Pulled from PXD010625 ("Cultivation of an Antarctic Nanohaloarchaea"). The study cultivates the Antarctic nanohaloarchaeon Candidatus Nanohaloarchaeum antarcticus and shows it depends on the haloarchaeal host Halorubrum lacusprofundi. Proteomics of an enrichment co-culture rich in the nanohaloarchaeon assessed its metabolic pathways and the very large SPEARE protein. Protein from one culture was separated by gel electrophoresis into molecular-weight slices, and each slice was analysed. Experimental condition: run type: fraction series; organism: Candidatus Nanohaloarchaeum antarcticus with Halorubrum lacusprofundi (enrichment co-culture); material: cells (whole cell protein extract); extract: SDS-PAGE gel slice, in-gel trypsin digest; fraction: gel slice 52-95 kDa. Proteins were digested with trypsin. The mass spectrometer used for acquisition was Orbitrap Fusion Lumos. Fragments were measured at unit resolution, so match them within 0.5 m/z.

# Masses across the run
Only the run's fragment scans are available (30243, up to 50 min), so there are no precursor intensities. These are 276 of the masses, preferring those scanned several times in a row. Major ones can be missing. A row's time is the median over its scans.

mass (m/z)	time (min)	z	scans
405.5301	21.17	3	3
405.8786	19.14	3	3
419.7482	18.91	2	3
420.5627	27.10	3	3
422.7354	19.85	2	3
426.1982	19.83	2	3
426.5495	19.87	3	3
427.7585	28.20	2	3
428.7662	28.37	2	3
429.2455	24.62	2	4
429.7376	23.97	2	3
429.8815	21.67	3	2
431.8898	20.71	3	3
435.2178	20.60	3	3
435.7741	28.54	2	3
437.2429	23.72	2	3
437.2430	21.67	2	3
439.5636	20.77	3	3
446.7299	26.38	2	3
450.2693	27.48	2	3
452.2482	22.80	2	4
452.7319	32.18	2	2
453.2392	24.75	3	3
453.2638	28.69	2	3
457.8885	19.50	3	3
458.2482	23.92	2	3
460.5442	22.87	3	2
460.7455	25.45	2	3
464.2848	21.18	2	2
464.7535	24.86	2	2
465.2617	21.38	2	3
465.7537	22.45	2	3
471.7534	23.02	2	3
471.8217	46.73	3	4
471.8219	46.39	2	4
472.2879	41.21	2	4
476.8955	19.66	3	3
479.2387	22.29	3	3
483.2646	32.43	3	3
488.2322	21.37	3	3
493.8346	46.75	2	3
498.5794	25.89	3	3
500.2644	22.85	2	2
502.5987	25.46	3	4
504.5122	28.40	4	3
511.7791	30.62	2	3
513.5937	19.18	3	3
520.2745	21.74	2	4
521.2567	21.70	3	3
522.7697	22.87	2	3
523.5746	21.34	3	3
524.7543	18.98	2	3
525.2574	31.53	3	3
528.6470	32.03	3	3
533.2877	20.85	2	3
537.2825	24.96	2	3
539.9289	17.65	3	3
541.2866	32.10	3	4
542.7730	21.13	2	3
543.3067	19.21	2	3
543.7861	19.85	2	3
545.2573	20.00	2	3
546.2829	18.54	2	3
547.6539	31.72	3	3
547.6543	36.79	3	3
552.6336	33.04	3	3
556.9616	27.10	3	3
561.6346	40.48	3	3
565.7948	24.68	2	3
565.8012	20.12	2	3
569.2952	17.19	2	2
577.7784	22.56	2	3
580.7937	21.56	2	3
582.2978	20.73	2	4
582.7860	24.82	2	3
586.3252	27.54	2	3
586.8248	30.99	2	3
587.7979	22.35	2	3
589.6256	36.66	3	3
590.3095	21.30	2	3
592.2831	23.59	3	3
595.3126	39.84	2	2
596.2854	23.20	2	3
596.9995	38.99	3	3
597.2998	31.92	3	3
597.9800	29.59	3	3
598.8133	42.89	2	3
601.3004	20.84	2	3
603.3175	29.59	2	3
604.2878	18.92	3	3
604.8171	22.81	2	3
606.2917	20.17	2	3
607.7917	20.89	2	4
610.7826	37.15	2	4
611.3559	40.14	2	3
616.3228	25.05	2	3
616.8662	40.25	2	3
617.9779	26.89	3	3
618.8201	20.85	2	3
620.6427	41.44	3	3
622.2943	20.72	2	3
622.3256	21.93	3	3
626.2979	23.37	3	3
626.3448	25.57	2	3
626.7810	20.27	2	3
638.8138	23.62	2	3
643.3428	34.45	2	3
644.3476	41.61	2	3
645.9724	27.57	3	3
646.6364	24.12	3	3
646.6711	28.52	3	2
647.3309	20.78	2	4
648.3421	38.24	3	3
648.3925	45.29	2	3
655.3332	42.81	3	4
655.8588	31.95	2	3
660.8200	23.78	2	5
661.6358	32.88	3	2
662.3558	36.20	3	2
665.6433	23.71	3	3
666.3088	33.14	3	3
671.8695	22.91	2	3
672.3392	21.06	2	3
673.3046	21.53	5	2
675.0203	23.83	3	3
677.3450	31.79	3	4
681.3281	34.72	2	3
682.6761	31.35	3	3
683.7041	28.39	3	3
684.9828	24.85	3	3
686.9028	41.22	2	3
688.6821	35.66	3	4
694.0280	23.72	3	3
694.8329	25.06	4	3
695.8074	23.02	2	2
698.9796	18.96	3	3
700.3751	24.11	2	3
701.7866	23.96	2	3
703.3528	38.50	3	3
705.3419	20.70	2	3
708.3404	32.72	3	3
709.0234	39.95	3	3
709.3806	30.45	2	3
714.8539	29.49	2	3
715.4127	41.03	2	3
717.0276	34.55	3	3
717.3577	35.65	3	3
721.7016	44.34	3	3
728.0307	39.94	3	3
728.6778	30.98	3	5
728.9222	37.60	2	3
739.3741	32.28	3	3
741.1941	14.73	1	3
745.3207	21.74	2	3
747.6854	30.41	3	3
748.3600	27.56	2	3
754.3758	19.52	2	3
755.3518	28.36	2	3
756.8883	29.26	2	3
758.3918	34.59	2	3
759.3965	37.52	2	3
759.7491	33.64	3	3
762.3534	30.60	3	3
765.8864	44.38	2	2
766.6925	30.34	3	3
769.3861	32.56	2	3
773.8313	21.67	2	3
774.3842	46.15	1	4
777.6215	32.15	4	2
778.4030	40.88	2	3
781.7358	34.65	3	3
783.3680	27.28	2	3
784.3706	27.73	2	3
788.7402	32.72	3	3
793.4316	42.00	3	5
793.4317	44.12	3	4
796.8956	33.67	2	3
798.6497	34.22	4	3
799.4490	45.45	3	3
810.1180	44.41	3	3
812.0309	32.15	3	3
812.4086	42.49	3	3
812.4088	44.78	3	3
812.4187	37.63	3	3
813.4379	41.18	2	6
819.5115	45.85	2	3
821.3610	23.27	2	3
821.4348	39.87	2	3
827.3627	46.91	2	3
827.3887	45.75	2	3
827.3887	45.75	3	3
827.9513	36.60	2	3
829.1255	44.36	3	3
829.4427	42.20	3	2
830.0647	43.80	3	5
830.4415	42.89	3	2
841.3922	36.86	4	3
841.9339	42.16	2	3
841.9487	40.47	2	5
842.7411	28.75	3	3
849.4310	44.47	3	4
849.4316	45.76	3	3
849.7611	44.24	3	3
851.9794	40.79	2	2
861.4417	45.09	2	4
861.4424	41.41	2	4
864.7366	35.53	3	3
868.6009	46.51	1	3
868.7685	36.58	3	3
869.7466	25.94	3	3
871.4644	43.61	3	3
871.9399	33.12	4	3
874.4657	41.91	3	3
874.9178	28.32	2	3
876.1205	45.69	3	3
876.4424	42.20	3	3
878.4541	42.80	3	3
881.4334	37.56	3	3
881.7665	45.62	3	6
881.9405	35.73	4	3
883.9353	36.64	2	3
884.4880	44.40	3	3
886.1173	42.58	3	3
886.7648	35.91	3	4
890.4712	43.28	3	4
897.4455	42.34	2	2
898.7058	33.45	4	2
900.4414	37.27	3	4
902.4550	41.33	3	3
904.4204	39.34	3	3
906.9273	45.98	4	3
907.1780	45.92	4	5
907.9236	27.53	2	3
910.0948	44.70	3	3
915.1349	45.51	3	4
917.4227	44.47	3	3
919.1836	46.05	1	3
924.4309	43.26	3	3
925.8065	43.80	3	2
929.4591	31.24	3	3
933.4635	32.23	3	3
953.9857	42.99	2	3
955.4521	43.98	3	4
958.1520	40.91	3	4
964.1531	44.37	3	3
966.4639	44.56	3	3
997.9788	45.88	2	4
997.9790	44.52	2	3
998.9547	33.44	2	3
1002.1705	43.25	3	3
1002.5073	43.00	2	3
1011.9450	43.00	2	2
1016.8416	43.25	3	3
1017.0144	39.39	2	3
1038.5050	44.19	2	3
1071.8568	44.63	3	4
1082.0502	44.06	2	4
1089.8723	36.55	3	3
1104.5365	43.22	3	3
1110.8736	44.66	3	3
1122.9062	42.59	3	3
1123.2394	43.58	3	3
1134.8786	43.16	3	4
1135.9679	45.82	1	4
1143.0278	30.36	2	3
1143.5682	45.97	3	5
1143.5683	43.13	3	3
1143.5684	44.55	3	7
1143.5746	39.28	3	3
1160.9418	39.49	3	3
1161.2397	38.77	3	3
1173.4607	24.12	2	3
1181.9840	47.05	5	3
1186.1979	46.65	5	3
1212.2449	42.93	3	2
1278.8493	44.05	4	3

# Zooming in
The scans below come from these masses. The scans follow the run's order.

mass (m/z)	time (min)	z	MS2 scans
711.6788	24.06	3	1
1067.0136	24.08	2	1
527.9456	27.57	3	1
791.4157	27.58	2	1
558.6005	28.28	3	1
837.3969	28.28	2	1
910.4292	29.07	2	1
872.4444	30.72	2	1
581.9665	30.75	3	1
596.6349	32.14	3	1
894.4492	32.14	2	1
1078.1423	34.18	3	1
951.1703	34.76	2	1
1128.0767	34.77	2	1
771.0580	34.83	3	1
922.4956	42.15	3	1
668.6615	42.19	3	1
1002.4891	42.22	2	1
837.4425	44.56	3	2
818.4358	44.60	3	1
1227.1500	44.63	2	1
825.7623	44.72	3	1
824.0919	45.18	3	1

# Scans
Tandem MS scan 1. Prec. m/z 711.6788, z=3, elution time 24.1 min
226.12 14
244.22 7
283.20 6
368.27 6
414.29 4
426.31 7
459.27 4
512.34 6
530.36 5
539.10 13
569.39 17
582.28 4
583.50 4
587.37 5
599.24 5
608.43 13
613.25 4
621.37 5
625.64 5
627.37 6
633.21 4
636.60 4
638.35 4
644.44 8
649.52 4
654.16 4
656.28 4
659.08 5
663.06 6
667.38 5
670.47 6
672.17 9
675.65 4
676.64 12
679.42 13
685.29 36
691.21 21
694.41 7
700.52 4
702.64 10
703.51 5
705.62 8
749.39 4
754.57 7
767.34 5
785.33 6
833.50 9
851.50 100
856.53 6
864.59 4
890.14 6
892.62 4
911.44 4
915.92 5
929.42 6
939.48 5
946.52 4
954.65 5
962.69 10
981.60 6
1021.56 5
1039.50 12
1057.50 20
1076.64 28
Proposed peptide: EAGGVGQGESGQPQPGQPVEPK
P(correct): 90%
Peaks accounted for: 244.22 (y2), 569.39 (y5), 754.57 (y7), 851.50 (y8), 426.31 (y8²⁺), 1076.64 (y10), 539.10 (y10²⁺), 414.29 (b5), 599.24 (b7), 656.28 (b8), 785.33 (b9), 929.42 (b11), 1057.50 (b12), 226.12 (y2-H2O), 679.42 (y6-H2O), 833.50 (y8-H2O), 582.28 (b7-NH3), 638.35 (b8-H2O), 767.34 (b9-H2O), 911.44 (b11-H2O), 1039.50 (b12-H2O)

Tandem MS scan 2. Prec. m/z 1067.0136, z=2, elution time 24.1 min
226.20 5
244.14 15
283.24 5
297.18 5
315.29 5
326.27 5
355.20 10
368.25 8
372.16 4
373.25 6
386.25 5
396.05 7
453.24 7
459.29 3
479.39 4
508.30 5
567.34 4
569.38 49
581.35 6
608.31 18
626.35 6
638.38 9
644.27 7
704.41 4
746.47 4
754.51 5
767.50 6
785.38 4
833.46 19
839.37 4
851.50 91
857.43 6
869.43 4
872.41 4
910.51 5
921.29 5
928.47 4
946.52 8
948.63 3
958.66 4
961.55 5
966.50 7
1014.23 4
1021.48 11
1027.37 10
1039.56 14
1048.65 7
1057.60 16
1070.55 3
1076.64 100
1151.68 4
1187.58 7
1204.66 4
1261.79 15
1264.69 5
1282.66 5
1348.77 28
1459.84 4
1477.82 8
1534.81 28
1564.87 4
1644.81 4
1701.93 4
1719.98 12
The same neutral mass as scan 1, in a different charge state and at about the same time. Recurring here: scan 1's b9, b12, y2, y5, y7, y8 and y10.
Proposed peptide: EAGGVGQGESGQPQPGQPVEPK
P(correct): 99%
Peaks accounted for: 244.14 (y2), 373.25 (y3), 569.38 (y5), 754.51 (y7), 851.50 (y8), 1076.64 (y10), 1204.66 (y11), 1261.79 (y12), 1348.77 (y13), 1477.82 (y14), 1534.81 (y15), 1719.98 (y17), 315.29 (b4), 785.38 (b9), 872.41 (b10), 1057.60 (b12), 1282.66 (b14), 1564.87 (b17), 226.20 (y2-H2O), 355.20 (y3-H2O), 833.46 (y8-H2O), 961.55 (y9-H2O), 1187.58 (y11-NH3), 1459.84 (y14-H2O), 1701.93 (y17-H2O), 297.18 (b4-H2O), 453.24 (b6-H2O), 581.35 (b7-H2O), 638.38 (b8-H2O), 767.50 (b9-H2O), 1039.56 (b12-H2O), 1264.69 (b14-H2O), 386.25 (a5)

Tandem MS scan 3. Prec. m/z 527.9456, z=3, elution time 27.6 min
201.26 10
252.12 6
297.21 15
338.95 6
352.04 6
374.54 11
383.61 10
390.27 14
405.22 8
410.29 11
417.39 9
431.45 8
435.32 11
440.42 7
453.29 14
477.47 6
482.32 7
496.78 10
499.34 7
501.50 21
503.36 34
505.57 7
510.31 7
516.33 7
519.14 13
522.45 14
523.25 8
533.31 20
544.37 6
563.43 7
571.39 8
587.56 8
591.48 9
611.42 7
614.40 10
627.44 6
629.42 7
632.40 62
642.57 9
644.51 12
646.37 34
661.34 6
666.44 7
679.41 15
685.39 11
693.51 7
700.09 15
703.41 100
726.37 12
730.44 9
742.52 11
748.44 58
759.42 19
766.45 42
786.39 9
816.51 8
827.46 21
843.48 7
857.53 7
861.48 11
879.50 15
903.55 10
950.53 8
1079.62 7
Proposed peptide: LHTTPESIAEINTR
P(correct): 99%
Peaks accounted for: 390.27 (y3), 503.36 (y4), 252.12 (y4²⁺), 632.40 (y5), 703.41 (y6), 816.51 (y7), 903.55 (y8), 666.44 (y12²⁺), 453.29 (b4), 679.41 (b6), 766.45 (b7), 383.61 (b7²⁺), 879.50 (b8), 440.42 (b8²⁺), 950.53 (b9), 1079.62 (b10), 614.40 (y5-H2O), 685.39 (y6-H2O), 435.32 (b4-H2O), 661.34 (b6-H2O), 748.44 (b7-H2O), 861.48 (b8-H2O), 431.45 (b8-H2O²⁺)

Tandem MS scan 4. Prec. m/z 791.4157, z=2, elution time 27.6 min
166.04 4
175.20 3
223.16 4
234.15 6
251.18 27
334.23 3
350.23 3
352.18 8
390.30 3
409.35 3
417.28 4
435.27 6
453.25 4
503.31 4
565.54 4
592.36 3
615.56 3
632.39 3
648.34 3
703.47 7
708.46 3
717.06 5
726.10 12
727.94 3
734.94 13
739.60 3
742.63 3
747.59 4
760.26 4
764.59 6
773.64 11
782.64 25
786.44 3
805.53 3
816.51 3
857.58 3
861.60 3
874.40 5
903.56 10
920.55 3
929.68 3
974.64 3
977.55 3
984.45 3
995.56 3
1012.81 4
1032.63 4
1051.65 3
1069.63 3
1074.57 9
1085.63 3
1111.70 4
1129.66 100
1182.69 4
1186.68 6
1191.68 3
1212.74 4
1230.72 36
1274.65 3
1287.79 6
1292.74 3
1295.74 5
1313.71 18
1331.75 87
Same neutral mass as scan 3, in a different charge state and at about the same time. The peaks in common include that scan's b4, y3, y4, y5, y6, y7 and y8.
Proposed peptide: LHTTPESIAEINTR
P(correct): 99%
Peaks accounted for: 175.20 (y1), 390.30 (y3), 503.31 (y4), 632.39 (y5), 703.47 (y6), 816.51 (y7), 903.56 (y8), 1032.63 (y9), 1129.66 (y10), 565.54 (y10²⁺), 1230.72 (y11), 1331.75 (y12), 734.94 (y13²⁺), 251.18 (b2), 352.18 (b3), 453.25 (b4), 1111.70 (y10-H2O), 1212.74 (y11-H2O), 1313.71 (y12-H2O), 726.10 (y13-H2O²⁺), 334.23 (b3-H2O), 435.27 (b4-H2O), 861.60 (b8-H2O), 223.16 (a2), 1051.65 (a10), 782.64 (precursor-H2O²⁺)

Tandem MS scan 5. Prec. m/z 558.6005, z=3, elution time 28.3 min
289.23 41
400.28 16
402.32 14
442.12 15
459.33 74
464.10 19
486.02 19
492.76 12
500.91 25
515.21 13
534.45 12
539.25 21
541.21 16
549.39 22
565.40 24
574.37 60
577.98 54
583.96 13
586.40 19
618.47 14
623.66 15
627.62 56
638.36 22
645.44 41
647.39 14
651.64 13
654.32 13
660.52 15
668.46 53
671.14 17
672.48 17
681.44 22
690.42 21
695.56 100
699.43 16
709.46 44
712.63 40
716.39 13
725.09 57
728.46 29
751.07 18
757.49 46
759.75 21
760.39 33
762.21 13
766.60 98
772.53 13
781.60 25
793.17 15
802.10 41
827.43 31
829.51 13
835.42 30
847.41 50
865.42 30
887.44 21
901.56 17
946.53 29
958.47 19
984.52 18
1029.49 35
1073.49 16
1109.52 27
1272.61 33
Proposed peptide: AAGIDHYVSDADGIGGR
P(correct): 99%
Peaks accounted for: 289.23 (y3), 402.32 (y4), 459.33 (y5), 574.37 (y6), 645.44 (y7), 760.39 (y8), 847.41 (y9), 946.53 (y10), 1109.52 (y11), 681.44 (y13²⁺), 766.60 (y15²⁺), 802.10 (y16²⁺), 565.40 (b6), 728.46 (b7), 827.43 (b8), 1029.49 (b10), 515.21 (b10²⁺), 1272.61 (b13), 672.48 (y13-H2O²⁺), 400.28 (a5)

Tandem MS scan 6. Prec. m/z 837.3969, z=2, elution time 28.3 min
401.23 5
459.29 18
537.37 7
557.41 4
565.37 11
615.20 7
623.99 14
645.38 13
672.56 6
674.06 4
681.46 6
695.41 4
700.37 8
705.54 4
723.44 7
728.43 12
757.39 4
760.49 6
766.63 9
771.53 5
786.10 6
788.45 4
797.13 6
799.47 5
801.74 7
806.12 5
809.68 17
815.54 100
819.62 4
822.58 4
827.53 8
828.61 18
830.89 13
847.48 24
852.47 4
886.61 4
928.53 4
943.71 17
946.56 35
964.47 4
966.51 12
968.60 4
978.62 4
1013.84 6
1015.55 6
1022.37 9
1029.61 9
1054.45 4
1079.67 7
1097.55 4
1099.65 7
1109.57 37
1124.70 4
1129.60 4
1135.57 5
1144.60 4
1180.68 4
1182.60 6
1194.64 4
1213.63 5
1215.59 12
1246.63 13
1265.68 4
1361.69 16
Same neutral mass as scan 5, at another charge and at about the same time. Recurring here: scan 5's y5, y7, y8, y9, y10, y11, y13²⁺ and y15²⁺.
Proposed peptide: AAGIDHYVSDADGIGGR
P(correct): 99%
Peaks accounted for: 459.29 (y5), 645.38 (y7), 760.49 (y8), 847.48 (y9), 946.56 (y10), 1109.57 (y11), 1246.63 (y12), 623.99 (y12²⁺), 1361.69 (y13), 681.46 (y13²⁺), 766.63 (y15²⁺), 565.37 (b6), 728.43 (b7), 827.53 (b8), 1029.61 (b10), 1215.59 (b12), 557.41 (y6-NH3), 928.53 (y10-H2O), 537.37 (a6), 700.37 (a7), 799.47 (a8), 828.61 (precursor-H2O²⁺)

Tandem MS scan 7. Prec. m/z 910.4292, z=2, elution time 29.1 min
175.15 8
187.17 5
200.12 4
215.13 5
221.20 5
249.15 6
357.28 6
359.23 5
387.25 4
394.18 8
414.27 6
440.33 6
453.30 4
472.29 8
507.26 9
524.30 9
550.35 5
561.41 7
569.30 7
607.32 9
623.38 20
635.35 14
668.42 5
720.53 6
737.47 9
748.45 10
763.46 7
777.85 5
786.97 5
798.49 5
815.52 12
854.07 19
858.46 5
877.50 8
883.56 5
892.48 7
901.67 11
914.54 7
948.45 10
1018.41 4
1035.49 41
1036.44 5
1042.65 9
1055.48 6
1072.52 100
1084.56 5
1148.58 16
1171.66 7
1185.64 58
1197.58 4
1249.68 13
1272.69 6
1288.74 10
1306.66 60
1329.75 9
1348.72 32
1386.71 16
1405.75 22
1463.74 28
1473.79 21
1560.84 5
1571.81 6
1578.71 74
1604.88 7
Proposed peptide: LKDDYLYGNDVAYDR
P(correct): 99%
Peaks accounted for: 175.15 (y1), 453.30 (y3), 524.30 (y4), 623.38 (y5), 1072.52 (y9), 1185.64 (y10), 1348.72 (y11), 1463.74 (y12), 1578.71 (y13), 854.07 (y14²⁺), 357.28 (b3), 472.29 (b4), 635.35 (b5), 748.45 (b6), 1197.58 (b10), 507.26 (y4-NH3), 892.48 (y8-NH3), 1055.48 (y9-NH3), 1560.84 (y13-H2O), 607.32 (a5), 883.56 (a7), 901.67 (precursor-H2O²⁺)

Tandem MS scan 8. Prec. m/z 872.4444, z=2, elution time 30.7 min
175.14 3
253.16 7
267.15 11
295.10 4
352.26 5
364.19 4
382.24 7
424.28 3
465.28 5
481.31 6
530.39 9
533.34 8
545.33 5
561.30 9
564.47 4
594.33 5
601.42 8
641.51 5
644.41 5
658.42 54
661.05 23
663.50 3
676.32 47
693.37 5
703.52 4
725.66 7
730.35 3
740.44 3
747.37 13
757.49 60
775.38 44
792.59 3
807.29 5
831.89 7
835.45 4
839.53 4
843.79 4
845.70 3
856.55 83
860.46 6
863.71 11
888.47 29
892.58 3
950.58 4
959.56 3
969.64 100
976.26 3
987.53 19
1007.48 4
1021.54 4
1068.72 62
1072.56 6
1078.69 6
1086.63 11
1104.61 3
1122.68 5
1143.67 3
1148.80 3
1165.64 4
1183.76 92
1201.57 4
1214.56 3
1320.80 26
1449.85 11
Proposed peptide: MYEHDVIVVGAGGAGLR
P(correct): 99%
Peaks accounted for: 175.14 (y1), 530.39 (y6), 601.42 (y7), 658.42 (y8), 757.49 (y9), 856.55 (y10), 969.64 (y11), 1068.72 (y12), 1183.76 (y13), 1320.80 (y14), 661.05 (y14²⁺), 1449.85 (y15), 725.66 (y15²⁺), 295.10 (b2), 424.28 (b3), 561.30 (b4), 676.32 (b5), 775.38 (b6), 888.47 (b7), 987.53 (b8), 1086.63 (b9), 1143.67 (b10), 1214.56 (b11), 740.44 (y9-NH3), 839.53 (y10-NH3), 1165.64 (y13-H2O), 267.15 (a2), 533.34 (a4), 747.37 (a6), 860.46 (a7), 959.56 (a8), 863.71 (precursor-H2O²⁺)

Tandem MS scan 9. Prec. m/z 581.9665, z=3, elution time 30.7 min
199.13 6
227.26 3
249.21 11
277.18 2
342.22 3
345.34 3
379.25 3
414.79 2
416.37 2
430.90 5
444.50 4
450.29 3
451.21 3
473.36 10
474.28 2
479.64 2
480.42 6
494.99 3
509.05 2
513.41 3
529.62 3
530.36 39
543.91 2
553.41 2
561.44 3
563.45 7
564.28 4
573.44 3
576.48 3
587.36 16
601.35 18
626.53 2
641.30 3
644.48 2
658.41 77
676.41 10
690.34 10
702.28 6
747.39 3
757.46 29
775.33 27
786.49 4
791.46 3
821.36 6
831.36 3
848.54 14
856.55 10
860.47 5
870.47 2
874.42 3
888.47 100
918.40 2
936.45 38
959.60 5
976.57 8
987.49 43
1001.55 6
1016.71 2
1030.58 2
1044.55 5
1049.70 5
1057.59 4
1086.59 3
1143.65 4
The same neutral mass as scan 8, in a different charge state and at about the same time. The peaks in common include scan 8's b8, b9, b10, y6, y7, y8, y9 and y10.
Proposed peptide: MYEHDVIVVGAGGAGLR
P(correct): 99%
Peaks accounted for: 345.34 (y3), 416.37 (y4), 473.36 (y5), 530.36 (y6), 601.35 (y7), 658.41 (y8), 757.46 (y9), 379.25 (y9²⁺), 856.55 (y10), 676.41 (b5), 775.33 (b6), 888.47 (b7), 987.49 (b8), 1086.59 (b9), 543.91 (b9²⁺), 1143.65 (b10), 277.18 (b2-H2O), 870.47 (b7-H2O), 747.39 (a6), 860.47 (a7), 474.28 (y5 isotope)

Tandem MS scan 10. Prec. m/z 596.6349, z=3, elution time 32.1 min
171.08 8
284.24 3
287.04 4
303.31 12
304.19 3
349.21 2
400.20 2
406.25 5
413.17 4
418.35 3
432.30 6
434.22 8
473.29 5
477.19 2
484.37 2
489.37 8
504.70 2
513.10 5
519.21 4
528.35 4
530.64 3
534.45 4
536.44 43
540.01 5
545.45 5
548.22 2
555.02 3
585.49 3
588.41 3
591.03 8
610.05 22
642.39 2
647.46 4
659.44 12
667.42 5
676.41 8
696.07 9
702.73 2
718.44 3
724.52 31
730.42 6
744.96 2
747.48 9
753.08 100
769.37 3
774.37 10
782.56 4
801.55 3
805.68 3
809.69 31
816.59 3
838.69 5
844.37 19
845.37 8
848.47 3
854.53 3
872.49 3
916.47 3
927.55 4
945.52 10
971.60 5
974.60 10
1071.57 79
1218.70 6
Proposed peptide: GLLGGGDFPEADAVADKR
P(correct): 99%
Peaks accounted for: 303.31 (y2), 418.35 (y3), 489.37 (y4), 588.41 (y5), 659.44 (y6), 774.37 (y7), 974.60 (y9), 1071.57 (y10), 536.44 (y10²⁺), 1218.70 (y11), 610.05 (y11²⁺), 667.42 (y12²⁺), 696.07 (y13²⁺), 724.52 (y14²⁺), 753.08 (y15²⁺), 809.69 (y16²⁺), 171.08 (b2), 284.24 (b3), 642.39 (y6-NH3)

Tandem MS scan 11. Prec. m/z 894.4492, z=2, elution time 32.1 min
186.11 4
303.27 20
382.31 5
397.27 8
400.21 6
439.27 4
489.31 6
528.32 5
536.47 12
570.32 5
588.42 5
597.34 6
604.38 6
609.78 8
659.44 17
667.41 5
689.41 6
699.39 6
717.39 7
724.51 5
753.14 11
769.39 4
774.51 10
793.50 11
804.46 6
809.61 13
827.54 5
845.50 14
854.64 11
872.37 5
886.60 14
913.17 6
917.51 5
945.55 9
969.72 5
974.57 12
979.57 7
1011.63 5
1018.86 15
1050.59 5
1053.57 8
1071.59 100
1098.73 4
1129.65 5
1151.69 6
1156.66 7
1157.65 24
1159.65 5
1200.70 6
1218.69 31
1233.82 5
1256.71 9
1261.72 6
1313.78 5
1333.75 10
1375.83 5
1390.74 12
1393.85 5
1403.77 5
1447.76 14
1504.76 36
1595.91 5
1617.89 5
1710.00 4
The same neutral mass as scan 10, at another charge and at about the same time. The peaks in common include scan 10's y10, y10²⁺, y11, y11²⁺, y12²⁺, y14²⁺, y15²⁺ and y16²⁺.
Proposed peptide: GLLGGGDFPEADAVADKR
P(correct): 99%
Peaks accounted for: 303.27 (y2), 489.31 (y4), 588.42 (y5), 659.44 (y6), 774.51 (y7), 845.50 (y8), 974.57 (y9), 1071.59 (y10), 536.47 (y10²⁺), 1218.69 (y11), 609.78 (y11²⁺), 1333.75 (y12), 667.41 (y12²⁺), 1390.74 (y13), 1447.76 (y14), 724.51 (y14²⁺), 1504.76 (y15), 753.14 (y15²⁺), 1617.89 (y16), 809.61 (y16²⁺), 570.32 (b7), 717.39 (b8), 1129.65 (b12), 400.21 (y3-H2O), 827.54 (y8-H2O), 1053.57 (y10-H2O), 699.39 (b8-H2O), 1595.91 (b17-H2O), 689.41 (a8)

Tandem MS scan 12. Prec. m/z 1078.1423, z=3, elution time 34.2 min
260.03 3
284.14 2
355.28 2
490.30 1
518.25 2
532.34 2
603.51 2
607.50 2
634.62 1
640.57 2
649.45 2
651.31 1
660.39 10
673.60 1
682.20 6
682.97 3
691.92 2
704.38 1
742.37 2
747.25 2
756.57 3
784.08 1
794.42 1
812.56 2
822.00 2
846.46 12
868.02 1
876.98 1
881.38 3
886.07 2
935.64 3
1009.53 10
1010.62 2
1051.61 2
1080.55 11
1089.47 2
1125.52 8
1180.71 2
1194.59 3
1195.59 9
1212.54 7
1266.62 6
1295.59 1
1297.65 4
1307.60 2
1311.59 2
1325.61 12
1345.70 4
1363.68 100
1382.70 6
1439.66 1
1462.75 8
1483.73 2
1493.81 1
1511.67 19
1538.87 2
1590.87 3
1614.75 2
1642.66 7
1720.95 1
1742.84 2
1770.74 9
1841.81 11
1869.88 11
Proposed peptide: SEDYRTEEDSLGEMQVPADAYWGAQTQR
P(correct): 99%
Peaks accounted for: 532.34 (y4), 660.39 (y6), 846.46 (y7), 1009.53 (y8), 1080.55 (y9), 1195.59 (y10), 1266.62 (y11), 1363.68 (y12), 1462.75 (y13), 1590.87 (y14), 651.31 (b5), 881.38 (b7), 1125.52 (b9), 1212.54 (b10), 1325.61 (b11), 1382.70 (b12), 691.92 (b12²⁺), 1511.67 (b13), 756.57 (b13²⁺), 1642.66 (b14), 1770.74 (b15), 1869.88 (b16), 935.64 (b16²⁺), 1345.70 (y12-H2O), 1297.65 (a11), 1483.73 (a13), 1841.81 (a16), 1010.62 (y8 isotope)

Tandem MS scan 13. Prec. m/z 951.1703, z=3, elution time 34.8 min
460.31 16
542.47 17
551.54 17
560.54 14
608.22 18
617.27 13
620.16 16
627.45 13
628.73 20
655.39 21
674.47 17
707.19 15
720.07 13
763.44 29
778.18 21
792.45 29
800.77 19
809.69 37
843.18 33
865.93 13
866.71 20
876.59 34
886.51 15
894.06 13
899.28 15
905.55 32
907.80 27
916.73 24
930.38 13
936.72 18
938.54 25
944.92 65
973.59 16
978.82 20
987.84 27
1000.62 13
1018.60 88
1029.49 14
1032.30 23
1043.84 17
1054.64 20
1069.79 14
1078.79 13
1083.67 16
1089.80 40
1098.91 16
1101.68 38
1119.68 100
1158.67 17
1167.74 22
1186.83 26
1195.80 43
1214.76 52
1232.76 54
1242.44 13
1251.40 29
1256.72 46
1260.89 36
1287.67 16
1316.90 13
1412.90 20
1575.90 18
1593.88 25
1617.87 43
Proposed peptide: EAGIFHHLITLPTYHTAALSTDELAK as its M+2 isotope
P(correct): 99%
Peaks accounted for: 460.31 (y4), 763.44 (y7), 876.59 (y8), 1256.72 (y12), 1617.87 (y15), 809.69 (y15²⁺), 1029.49 (y19²⁺), 778.18 (y21³⁺), 655.39 (b6), 792.45 (b7), 905.55 (b8), 1232.76 (b11), 1593.88 (b14), 987.84 (b18²⁺), 1195.80 (b22²⁺), 1316.90 (b24²⁺), 1214.76 (b11-H2O), 707.19 (b13-H2O²⁺), 1575.90 (b14-H2O), 978.82 (b18-H2O²⁺), 1078.79 (b20-H2O²⁺), 1186.83 (b22-H2O²⁺), 1251.40 (b23-H2O²⁺), 560.54 (b10²⁺ or y11²⁺), 865.93 (y16²⁺ or b15²⁺), 916.73 (y17²⁺ or b16²⁺), 1000.62 (b9-H2O or y10-H2O), 1018.60 (y10 or b9), 1101.68 (b10-H2O or y11-H2O), 1119.68 (y11 or b10), 944.92 (precursor-H2O³⁺)

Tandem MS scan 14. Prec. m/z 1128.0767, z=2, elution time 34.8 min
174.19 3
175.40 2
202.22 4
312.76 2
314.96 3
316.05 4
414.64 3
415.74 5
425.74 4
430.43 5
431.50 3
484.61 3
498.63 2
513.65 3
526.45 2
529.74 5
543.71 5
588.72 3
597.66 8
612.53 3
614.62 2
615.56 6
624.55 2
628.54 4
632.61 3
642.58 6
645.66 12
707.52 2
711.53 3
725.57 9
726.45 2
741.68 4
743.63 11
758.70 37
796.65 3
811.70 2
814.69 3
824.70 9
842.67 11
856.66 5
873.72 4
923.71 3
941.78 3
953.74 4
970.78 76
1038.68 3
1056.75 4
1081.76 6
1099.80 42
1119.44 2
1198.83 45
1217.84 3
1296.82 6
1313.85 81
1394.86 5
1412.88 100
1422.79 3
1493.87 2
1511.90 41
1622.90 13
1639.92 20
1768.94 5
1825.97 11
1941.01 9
Proposed peptide: TVLDGEQVVDVEPDIGYLHR as its M+1 isotope
P(correct): 99%
Peaks accounted for: 588.72 (y4), 645.66 (y5), 758.70 (y6), 873.72 (y7), 970.78 (y8), 1099.80 (y9), 1198.83 (y10), 1313.85 (y11), 1412.88 (y12), 1511.90 (y13), 1639.92 (y14), 1768.94 (y15), 1825.97 (y16), 1941.01 (y17), 615.56 (b6), 743.63 (b7), 842.67 (b8), 941.78 (b9), 1056.75 (b10), 628.54 (y5-NH3), 741.68 (y6-NH3), 856.66 (y7-NH3), 953.74 (y8-NH3), 1081.76 (y9-H2O), 1296.82 (y11-NH3), 1394.86 (y12-H2O), 1493.87 (y13-H2O), 1622.90 (y14-NH3), 597.66 (b6-H2O), 725.57 (b7-H2O), 824.70 (b8-H2O), 923.71 (b9-H2O), 1038.68 (b10-H2O), 814.69 (a8)

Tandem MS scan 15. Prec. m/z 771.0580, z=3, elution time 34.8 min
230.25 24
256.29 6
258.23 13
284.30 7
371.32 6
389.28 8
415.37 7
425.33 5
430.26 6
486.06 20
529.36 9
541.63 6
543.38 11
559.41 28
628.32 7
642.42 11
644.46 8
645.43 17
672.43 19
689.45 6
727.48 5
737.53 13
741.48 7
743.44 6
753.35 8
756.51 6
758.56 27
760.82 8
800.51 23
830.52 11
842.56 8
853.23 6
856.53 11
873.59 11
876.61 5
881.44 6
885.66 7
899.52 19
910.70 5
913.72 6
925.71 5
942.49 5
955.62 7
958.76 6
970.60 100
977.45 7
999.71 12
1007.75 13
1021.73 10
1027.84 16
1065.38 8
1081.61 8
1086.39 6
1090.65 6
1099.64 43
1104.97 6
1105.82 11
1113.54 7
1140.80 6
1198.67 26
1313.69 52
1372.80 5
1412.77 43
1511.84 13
Proposed peptide: (+57.02)-TVLDGEQVVDVEPDIGYLHR
P(correct): 70%
Peaks accounted for: 425.33 (y3), 645.43 (y5), 758.56 (y6), 873.59 (y7), 970.60 (y8), 486.06 (y8²⁺), 1099.64 (y9), 1198.67 (y10), 1313.69 (y11), 1412.77 (y12), 1511.84 (y13), 756.51 (y13²⁺), 913.72 (y16²⁺), 1027.84 (y18²⁺), 258.23 (b2), 371.32 (b3), 543.38 (b5), 672.43 (b6), 800.51 (b7), 899.52 (b8), 1113.54 (b10), 628.32 (y5-NH3), 741.48 (y6-NH3), 856.53 (y7-NH3), 1081.61 (y9-H2O), 881.44 (b8-H2O), 230.25 (a2), 644.46 (a6)

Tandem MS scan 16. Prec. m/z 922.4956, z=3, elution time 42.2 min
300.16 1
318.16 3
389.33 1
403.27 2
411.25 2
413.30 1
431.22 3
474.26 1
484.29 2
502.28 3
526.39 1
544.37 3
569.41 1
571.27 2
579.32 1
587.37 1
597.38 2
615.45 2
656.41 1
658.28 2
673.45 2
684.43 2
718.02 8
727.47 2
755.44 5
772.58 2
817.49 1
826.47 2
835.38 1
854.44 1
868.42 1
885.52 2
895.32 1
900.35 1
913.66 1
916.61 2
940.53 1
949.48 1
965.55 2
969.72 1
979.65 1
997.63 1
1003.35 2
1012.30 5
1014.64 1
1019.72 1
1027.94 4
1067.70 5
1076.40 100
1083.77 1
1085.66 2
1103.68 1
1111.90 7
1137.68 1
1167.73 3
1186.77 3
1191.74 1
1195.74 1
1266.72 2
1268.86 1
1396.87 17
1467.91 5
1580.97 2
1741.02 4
Proposed peptide: TTDILAPPTDC(+57.02)LAPITAELVEAGLRK
P(correct): 98%
Peaks accounted for: 673.45 (y6), 1085.66 (y10), 1186.77 (y11), 1396.87 (y13), 1467.91 (y14), 1580.97 (y15), 1741.02 (y16), 1027.94 (y19²⁺), 1076.40 (y20²⁺), 718.02 (y20³⁺), 318.16 (b3), 431.22 (b4), 755.44 (y7-NH3), 597.38 (b6-H2O)

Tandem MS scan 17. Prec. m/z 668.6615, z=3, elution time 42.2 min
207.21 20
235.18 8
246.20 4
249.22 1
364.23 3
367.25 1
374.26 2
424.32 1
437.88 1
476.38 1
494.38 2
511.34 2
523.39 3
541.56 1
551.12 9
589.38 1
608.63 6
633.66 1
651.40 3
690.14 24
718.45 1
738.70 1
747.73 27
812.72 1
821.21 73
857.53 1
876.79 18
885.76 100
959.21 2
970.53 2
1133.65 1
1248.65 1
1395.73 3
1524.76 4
Proposed peptide: SFEFDYDLLRELTEAR
P(correct): 99%
Peaks accounted for: 246.20 (y2), 589.38 (y5), 718.45 (y6), 494.38 (y8²⁺), 551.12 (y9²⁺), 608.63 (y10²⁺), 690.14 (y11²⁺), 747.73 (y12²⁺), 821.21 (y13²⁺), 885.76 (y14²⁺), 959.21 (y15²⁺), 235.18 (b2), 364.23 (b3), 876.79 (y14-H2O²⁺), 207.21 (a2)

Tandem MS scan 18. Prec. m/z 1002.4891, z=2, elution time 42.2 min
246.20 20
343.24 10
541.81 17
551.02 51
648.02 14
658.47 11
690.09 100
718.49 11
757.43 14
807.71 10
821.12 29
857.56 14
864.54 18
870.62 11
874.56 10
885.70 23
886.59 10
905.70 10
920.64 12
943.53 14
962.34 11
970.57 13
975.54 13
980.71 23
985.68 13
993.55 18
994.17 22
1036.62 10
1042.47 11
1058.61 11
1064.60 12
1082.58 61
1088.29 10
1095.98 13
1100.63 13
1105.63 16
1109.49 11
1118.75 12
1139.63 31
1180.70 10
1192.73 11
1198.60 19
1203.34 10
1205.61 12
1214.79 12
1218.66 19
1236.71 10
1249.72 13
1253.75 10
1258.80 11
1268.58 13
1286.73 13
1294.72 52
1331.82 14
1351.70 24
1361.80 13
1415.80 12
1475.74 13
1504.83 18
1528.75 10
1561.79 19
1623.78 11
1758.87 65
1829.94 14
The same neutral mass as scan 17, in a different charge state and at about the same time. Recurring here: scan 17's y2, y6, y9²⁺, y11²⁺, y13²⁺ and y14²⁺.
Proposed peptide: SFEFDYDLLRELTEAR
P(correct): 99%
Peaks accounted for: 246.20 (y2), 718.49 (y6), 874.56 (y7), 1100.63 (y9), 551.02 (y9²⁺), 690.09 (y11²⁺), 821.12 (y13²⁺), 885.70 (y14²⁺), 1286.73 (b10), 1415.80 (b11), 1528.75 (b12), 1758.87 (b14), 1829.94 (b15), 857.56 (y7-NH3), 970.57 (y8-NH3), 1198.60 (y10-NH3), 1361.80 (y11-NH3), 1475.74 (y12-H2O), 1623.78 (y13-NH3), 1268.58 (b10-H2O), 993.55 (precursor-H2O²⁺)

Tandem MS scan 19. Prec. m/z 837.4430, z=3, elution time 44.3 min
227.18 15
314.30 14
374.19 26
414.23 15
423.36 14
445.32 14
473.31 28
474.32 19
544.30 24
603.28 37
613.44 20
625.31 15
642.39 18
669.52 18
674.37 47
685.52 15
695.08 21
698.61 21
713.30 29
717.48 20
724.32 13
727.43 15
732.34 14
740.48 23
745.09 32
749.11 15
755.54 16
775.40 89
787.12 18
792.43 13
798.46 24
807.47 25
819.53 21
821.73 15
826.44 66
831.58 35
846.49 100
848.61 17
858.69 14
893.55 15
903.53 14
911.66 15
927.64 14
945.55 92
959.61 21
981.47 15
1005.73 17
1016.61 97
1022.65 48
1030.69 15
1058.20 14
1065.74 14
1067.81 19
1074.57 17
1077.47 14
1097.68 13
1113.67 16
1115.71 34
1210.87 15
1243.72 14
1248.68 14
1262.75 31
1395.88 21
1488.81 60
Proposed peptide: EALVD(+57.02)AGIPVPEFVAVATAEGLER
P(correct): 35%
Not ruled out: (+57.02)-EALVDAGIPVPEFVAVATAEGLER, 25%; E(+57.02)ALVDAGIPVPEFVAVATAEGLER, 15%
Positional isomers that this scan does not fully resolve.
Peaks accounted for, taking the likeliest candidate: 474.32 (y4), 603.28 (y5), 674.37 (y6), 775.40 (y7), 846.49 (y8), 945.55 (y9), 473.31 (y9²⁺), 1016.61 (y10), 1115.71 (y11), 1262.75 (y12), 1488.81 (y14), 745.09 (y14²⁺), 314.30 (b3), 713.30 (b7), 826.44 (b8), 1022.65 (b10), 1248.68 (b12), 1395.88 (b13), 698.61 (b13²⁺), 1097.68 (y11-H2O), 798.46 (a8), 831.58 (precursor-H2O³⁺)

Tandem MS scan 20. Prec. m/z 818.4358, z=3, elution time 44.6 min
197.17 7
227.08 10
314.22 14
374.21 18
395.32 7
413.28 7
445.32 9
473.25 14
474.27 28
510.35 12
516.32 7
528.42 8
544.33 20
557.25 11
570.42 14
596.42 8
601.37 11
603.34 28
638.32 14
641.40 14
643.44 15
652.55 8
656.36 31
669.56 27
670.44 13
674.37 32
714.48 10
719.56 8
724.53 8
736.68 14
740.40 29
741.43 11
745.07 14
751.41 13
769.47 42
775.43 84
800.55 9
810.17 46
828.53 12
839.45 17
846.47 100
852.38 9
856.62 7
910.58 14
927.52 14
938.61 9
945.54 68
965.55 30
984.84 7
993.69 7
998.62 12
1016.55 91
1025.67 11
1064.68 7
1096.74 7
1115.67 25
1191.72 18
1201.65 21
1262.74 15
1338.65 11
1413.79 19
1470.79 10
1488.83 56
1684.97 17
Proposed peptide: EALVDAGIPVPEFVAVATAEGLER
P(correct): 99%
Peaks accounted for: 474.27 (y4), 603.34 (y5), 674.37 (y6), 775.43 (y7), 846.47 (y8), 945.54 (y9), 473.25 (y9²⁺), 1016.55 (y10), 1115.67 (y11), 1262.74 (y12), 1488.83 (y14), 745.07 (y14²⁺), 1684.97 (y16), 314.22 (b3), 413.28 (b4), 528.42 (b5), 656.36 (b7), 769.47 (b8), 965.55 (b10), 1191.72 (b12), 596.42 (b12²⁺), 1338.65 (b13), 719.56 (b14²⁺), 828.53 (y8-H2O), 927.52 (y9-H2O), 998.62 (y10-H2O), 1470.79 (y14-H2O), 395.32 (b4-H2O), 510.35 (b5-H2O), 638.32 (b7-H2O), 751.41 (b8-H2O)

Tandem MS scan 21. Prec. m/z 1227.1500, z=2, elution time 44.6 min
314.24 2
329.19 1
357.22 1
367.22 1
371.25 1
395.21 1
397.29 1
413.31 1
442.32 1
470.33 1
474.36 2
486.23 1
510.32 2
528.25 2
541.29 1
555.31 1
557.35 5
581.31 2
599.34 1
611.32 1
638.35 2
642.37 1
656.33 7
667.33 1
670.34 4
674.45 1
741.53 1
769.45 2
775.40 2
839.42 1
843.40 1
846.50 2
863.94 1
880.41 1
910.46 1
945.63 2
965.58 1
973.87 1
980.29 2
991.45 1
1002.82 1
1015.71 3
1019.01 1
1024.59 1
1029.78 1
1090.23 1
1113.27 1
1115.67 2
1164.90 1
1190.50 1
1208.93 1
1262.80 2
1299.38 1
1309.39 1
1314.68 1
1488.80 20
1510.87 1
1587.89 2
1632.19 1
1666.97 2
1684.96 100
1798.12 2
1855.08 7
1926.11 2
Same neutral mass as scan 20, in a different charge state and at about the same time. The peaks in common include that scan's y4, y6, y8, y9, y11, y12, y14 and y16.
Proposed peptide: EALVDAGIPVPEFVAVATAEGLER
P(correct): 99%
Peaks accounted for: 474.36 (y4), 674.45 (y6), 846.50 (y8), 945.63 (y9), 1115.67 (y11), 1262.80 (y12), 1488.80 (y14), 1587.89 (y15), 1684.96 (y16), 1798.12 (y17), 1855.08 (y18), 1926.11 (y19), 769.45 (b8), 1666.97 (y16-H2O), 510.32 (b5-H2O), 638.35 (b7-H2O)

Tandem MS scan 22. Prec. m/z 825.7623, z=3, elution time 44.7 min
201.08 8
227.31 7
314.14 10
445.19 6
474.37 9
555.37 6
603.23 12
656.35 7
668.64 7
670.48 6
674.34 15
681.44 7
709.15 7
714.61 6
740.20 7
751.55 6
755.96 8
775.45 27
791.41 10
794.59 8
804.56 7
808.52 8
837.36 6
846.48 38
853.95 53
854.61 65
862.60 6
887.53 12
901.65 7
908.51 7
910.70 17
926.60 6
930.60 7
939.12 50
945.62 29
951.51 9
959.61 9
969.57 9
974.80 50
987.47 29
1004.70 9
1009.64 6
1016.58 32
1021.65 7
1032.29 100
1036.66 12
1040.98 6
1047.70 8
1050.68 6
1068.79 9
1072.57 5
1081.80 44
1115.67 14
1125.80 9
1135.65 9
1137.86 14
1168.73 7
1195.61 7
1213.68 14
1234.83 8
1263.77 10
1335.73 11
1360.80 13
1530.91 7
Relative to scan 20, this peptide measures about 21.98 Da heavier. Recurring here: scan 20's y4, y5, y6, y7, y8, y9, y10 and y11. Moved by the same mass, divided by the ion's charge: that scan's b12 to 1213.68, b13 to 1360.80, y14²⁺ to 755.96.
Proposed peptide: EALVDAGIPVPEFVAVATAEGLER + a sodium ion in place of a proton (+21.982 Da) (site open)
P(correct): 90%
Peaks accounted for: 474.37 (y4), 603.23 (y5), 674.34 (y6), 775.45 (y7), 846.48 (y8), 945.62 (y9), 1016.58 (y10), 1115.67 (y11), 755.96 (y14²⁺), 853.95 (y16²⁺), 910.70 (y17²⁺), 939.12 (y18²⁺), 974.80 (y19²⁺), 1032.29 (y20²⁺), 1081.80 (y21²⁺), 201.08 (b2), 314.14 (b3), 1213.68 (b12), 1360.80 (b13), 1530.91 (b15), 1072.57 (y21-H2O²⁺), 1195.61 (b12-H2O)

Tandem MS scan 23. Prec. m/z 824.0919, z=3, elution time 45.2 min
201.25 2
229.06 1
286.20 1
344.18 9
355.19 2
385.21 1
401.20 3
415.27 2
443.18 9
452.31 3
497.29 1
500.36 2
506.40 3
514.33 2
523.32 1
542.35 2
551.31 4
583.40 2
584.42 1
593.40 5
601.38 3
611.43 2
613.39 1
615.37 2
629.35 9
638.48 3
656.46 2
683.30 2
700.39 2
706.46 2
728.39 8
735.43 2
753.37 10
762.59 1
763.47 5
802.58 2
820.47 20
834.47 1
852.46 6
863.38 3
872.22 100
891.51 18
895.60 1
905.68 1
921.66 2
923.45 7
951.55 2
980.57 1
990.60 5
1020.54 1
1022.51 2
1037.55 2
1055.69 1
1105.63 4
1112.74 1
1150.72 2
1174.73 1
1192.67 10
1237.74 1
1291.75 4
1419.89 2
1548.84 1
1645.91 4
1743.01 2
Proposed peptide: DIDVWVPPEQVSDVAGGLSALFR
P(correct): 99%
Peaks accounted for: 506.40 (y4), 593.40 (y5), 706.46 (y6), 763.47 (y7), 820.47 (y8), 891.51 (y9), 990.60 (y10), 1105.63 (y11), 1192.67 (y12), 1291.75 (y13), 1419.89 (y14), 1548.84 (y15), 1645.91 (y16), 872.22 (y17²⁺), 921.66 (y18²⁺), 344.18 (b3), 443.18 (b4), 629.35 (b5), 728.39 (b6), 415.27 (a4), 601.38 (a5)

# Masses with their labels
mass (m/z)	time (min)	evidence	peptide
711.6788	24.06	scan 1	EAGGVGQGESGQPQPGQPVEPK
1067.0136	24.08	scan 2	EAGGVGQGESGQPQPGQPVEPK
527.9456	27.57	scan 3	LHTTPESIAEINTR
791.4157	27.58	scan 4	LHTTPESIAEINTR
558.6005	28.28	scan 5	AAGIDHYVSDADGIGGR
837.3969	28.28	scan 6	AAGIDHYVSDADGIGGR
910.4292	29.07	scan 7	LKDDYLYGNDVAYDR
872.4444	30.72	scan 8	MYEHDVIVVGAGGAGLR
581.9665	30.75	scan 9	MYEHDVIVVGAGGAGLR
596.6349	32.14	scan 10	GLLGGGDFPEADAVADKR
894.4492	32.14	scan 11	GLLGGGDFPEADAVADKR
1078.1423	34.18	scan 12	SEDYRTEEDSLGEMQVPADAYWGAQTQR
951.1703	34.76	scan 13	EAGIFHHLITLPTYHTAALSTDELAK as its M+2 isotope
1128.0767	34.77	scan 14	TVLDGEQVVDVEPDIGYLHR as its M+1 isotope
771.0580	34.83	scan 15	(+57.02)-TVLDGEQVVDVEPDIGYLHR (uncertain)
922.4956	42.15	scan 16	TTDILAPPTDC(+57.02)LAPITAELVEAGLRK
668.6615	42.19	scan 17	SFEFDYDLLRELTEAR
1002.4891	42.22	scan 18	SFEFDYDLLRELTEAR
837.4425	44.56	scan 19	EALVD(+57.02)AGIPVPEFVAVATAEGLER (only a guess)
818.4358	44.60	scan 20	EALVDAGIPVPEFVAVATAEGLER
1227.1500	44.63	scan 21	EALVDAGIPVPEFVAVATAEGLER
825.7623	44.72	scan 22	EALVDAGIPVPEFVAVATAEGLER plus a sodium ion in place of a proton (+21.982 Da), site not determined
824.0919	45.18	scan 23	DIDVWVPPEQVSDVAGGLSALFR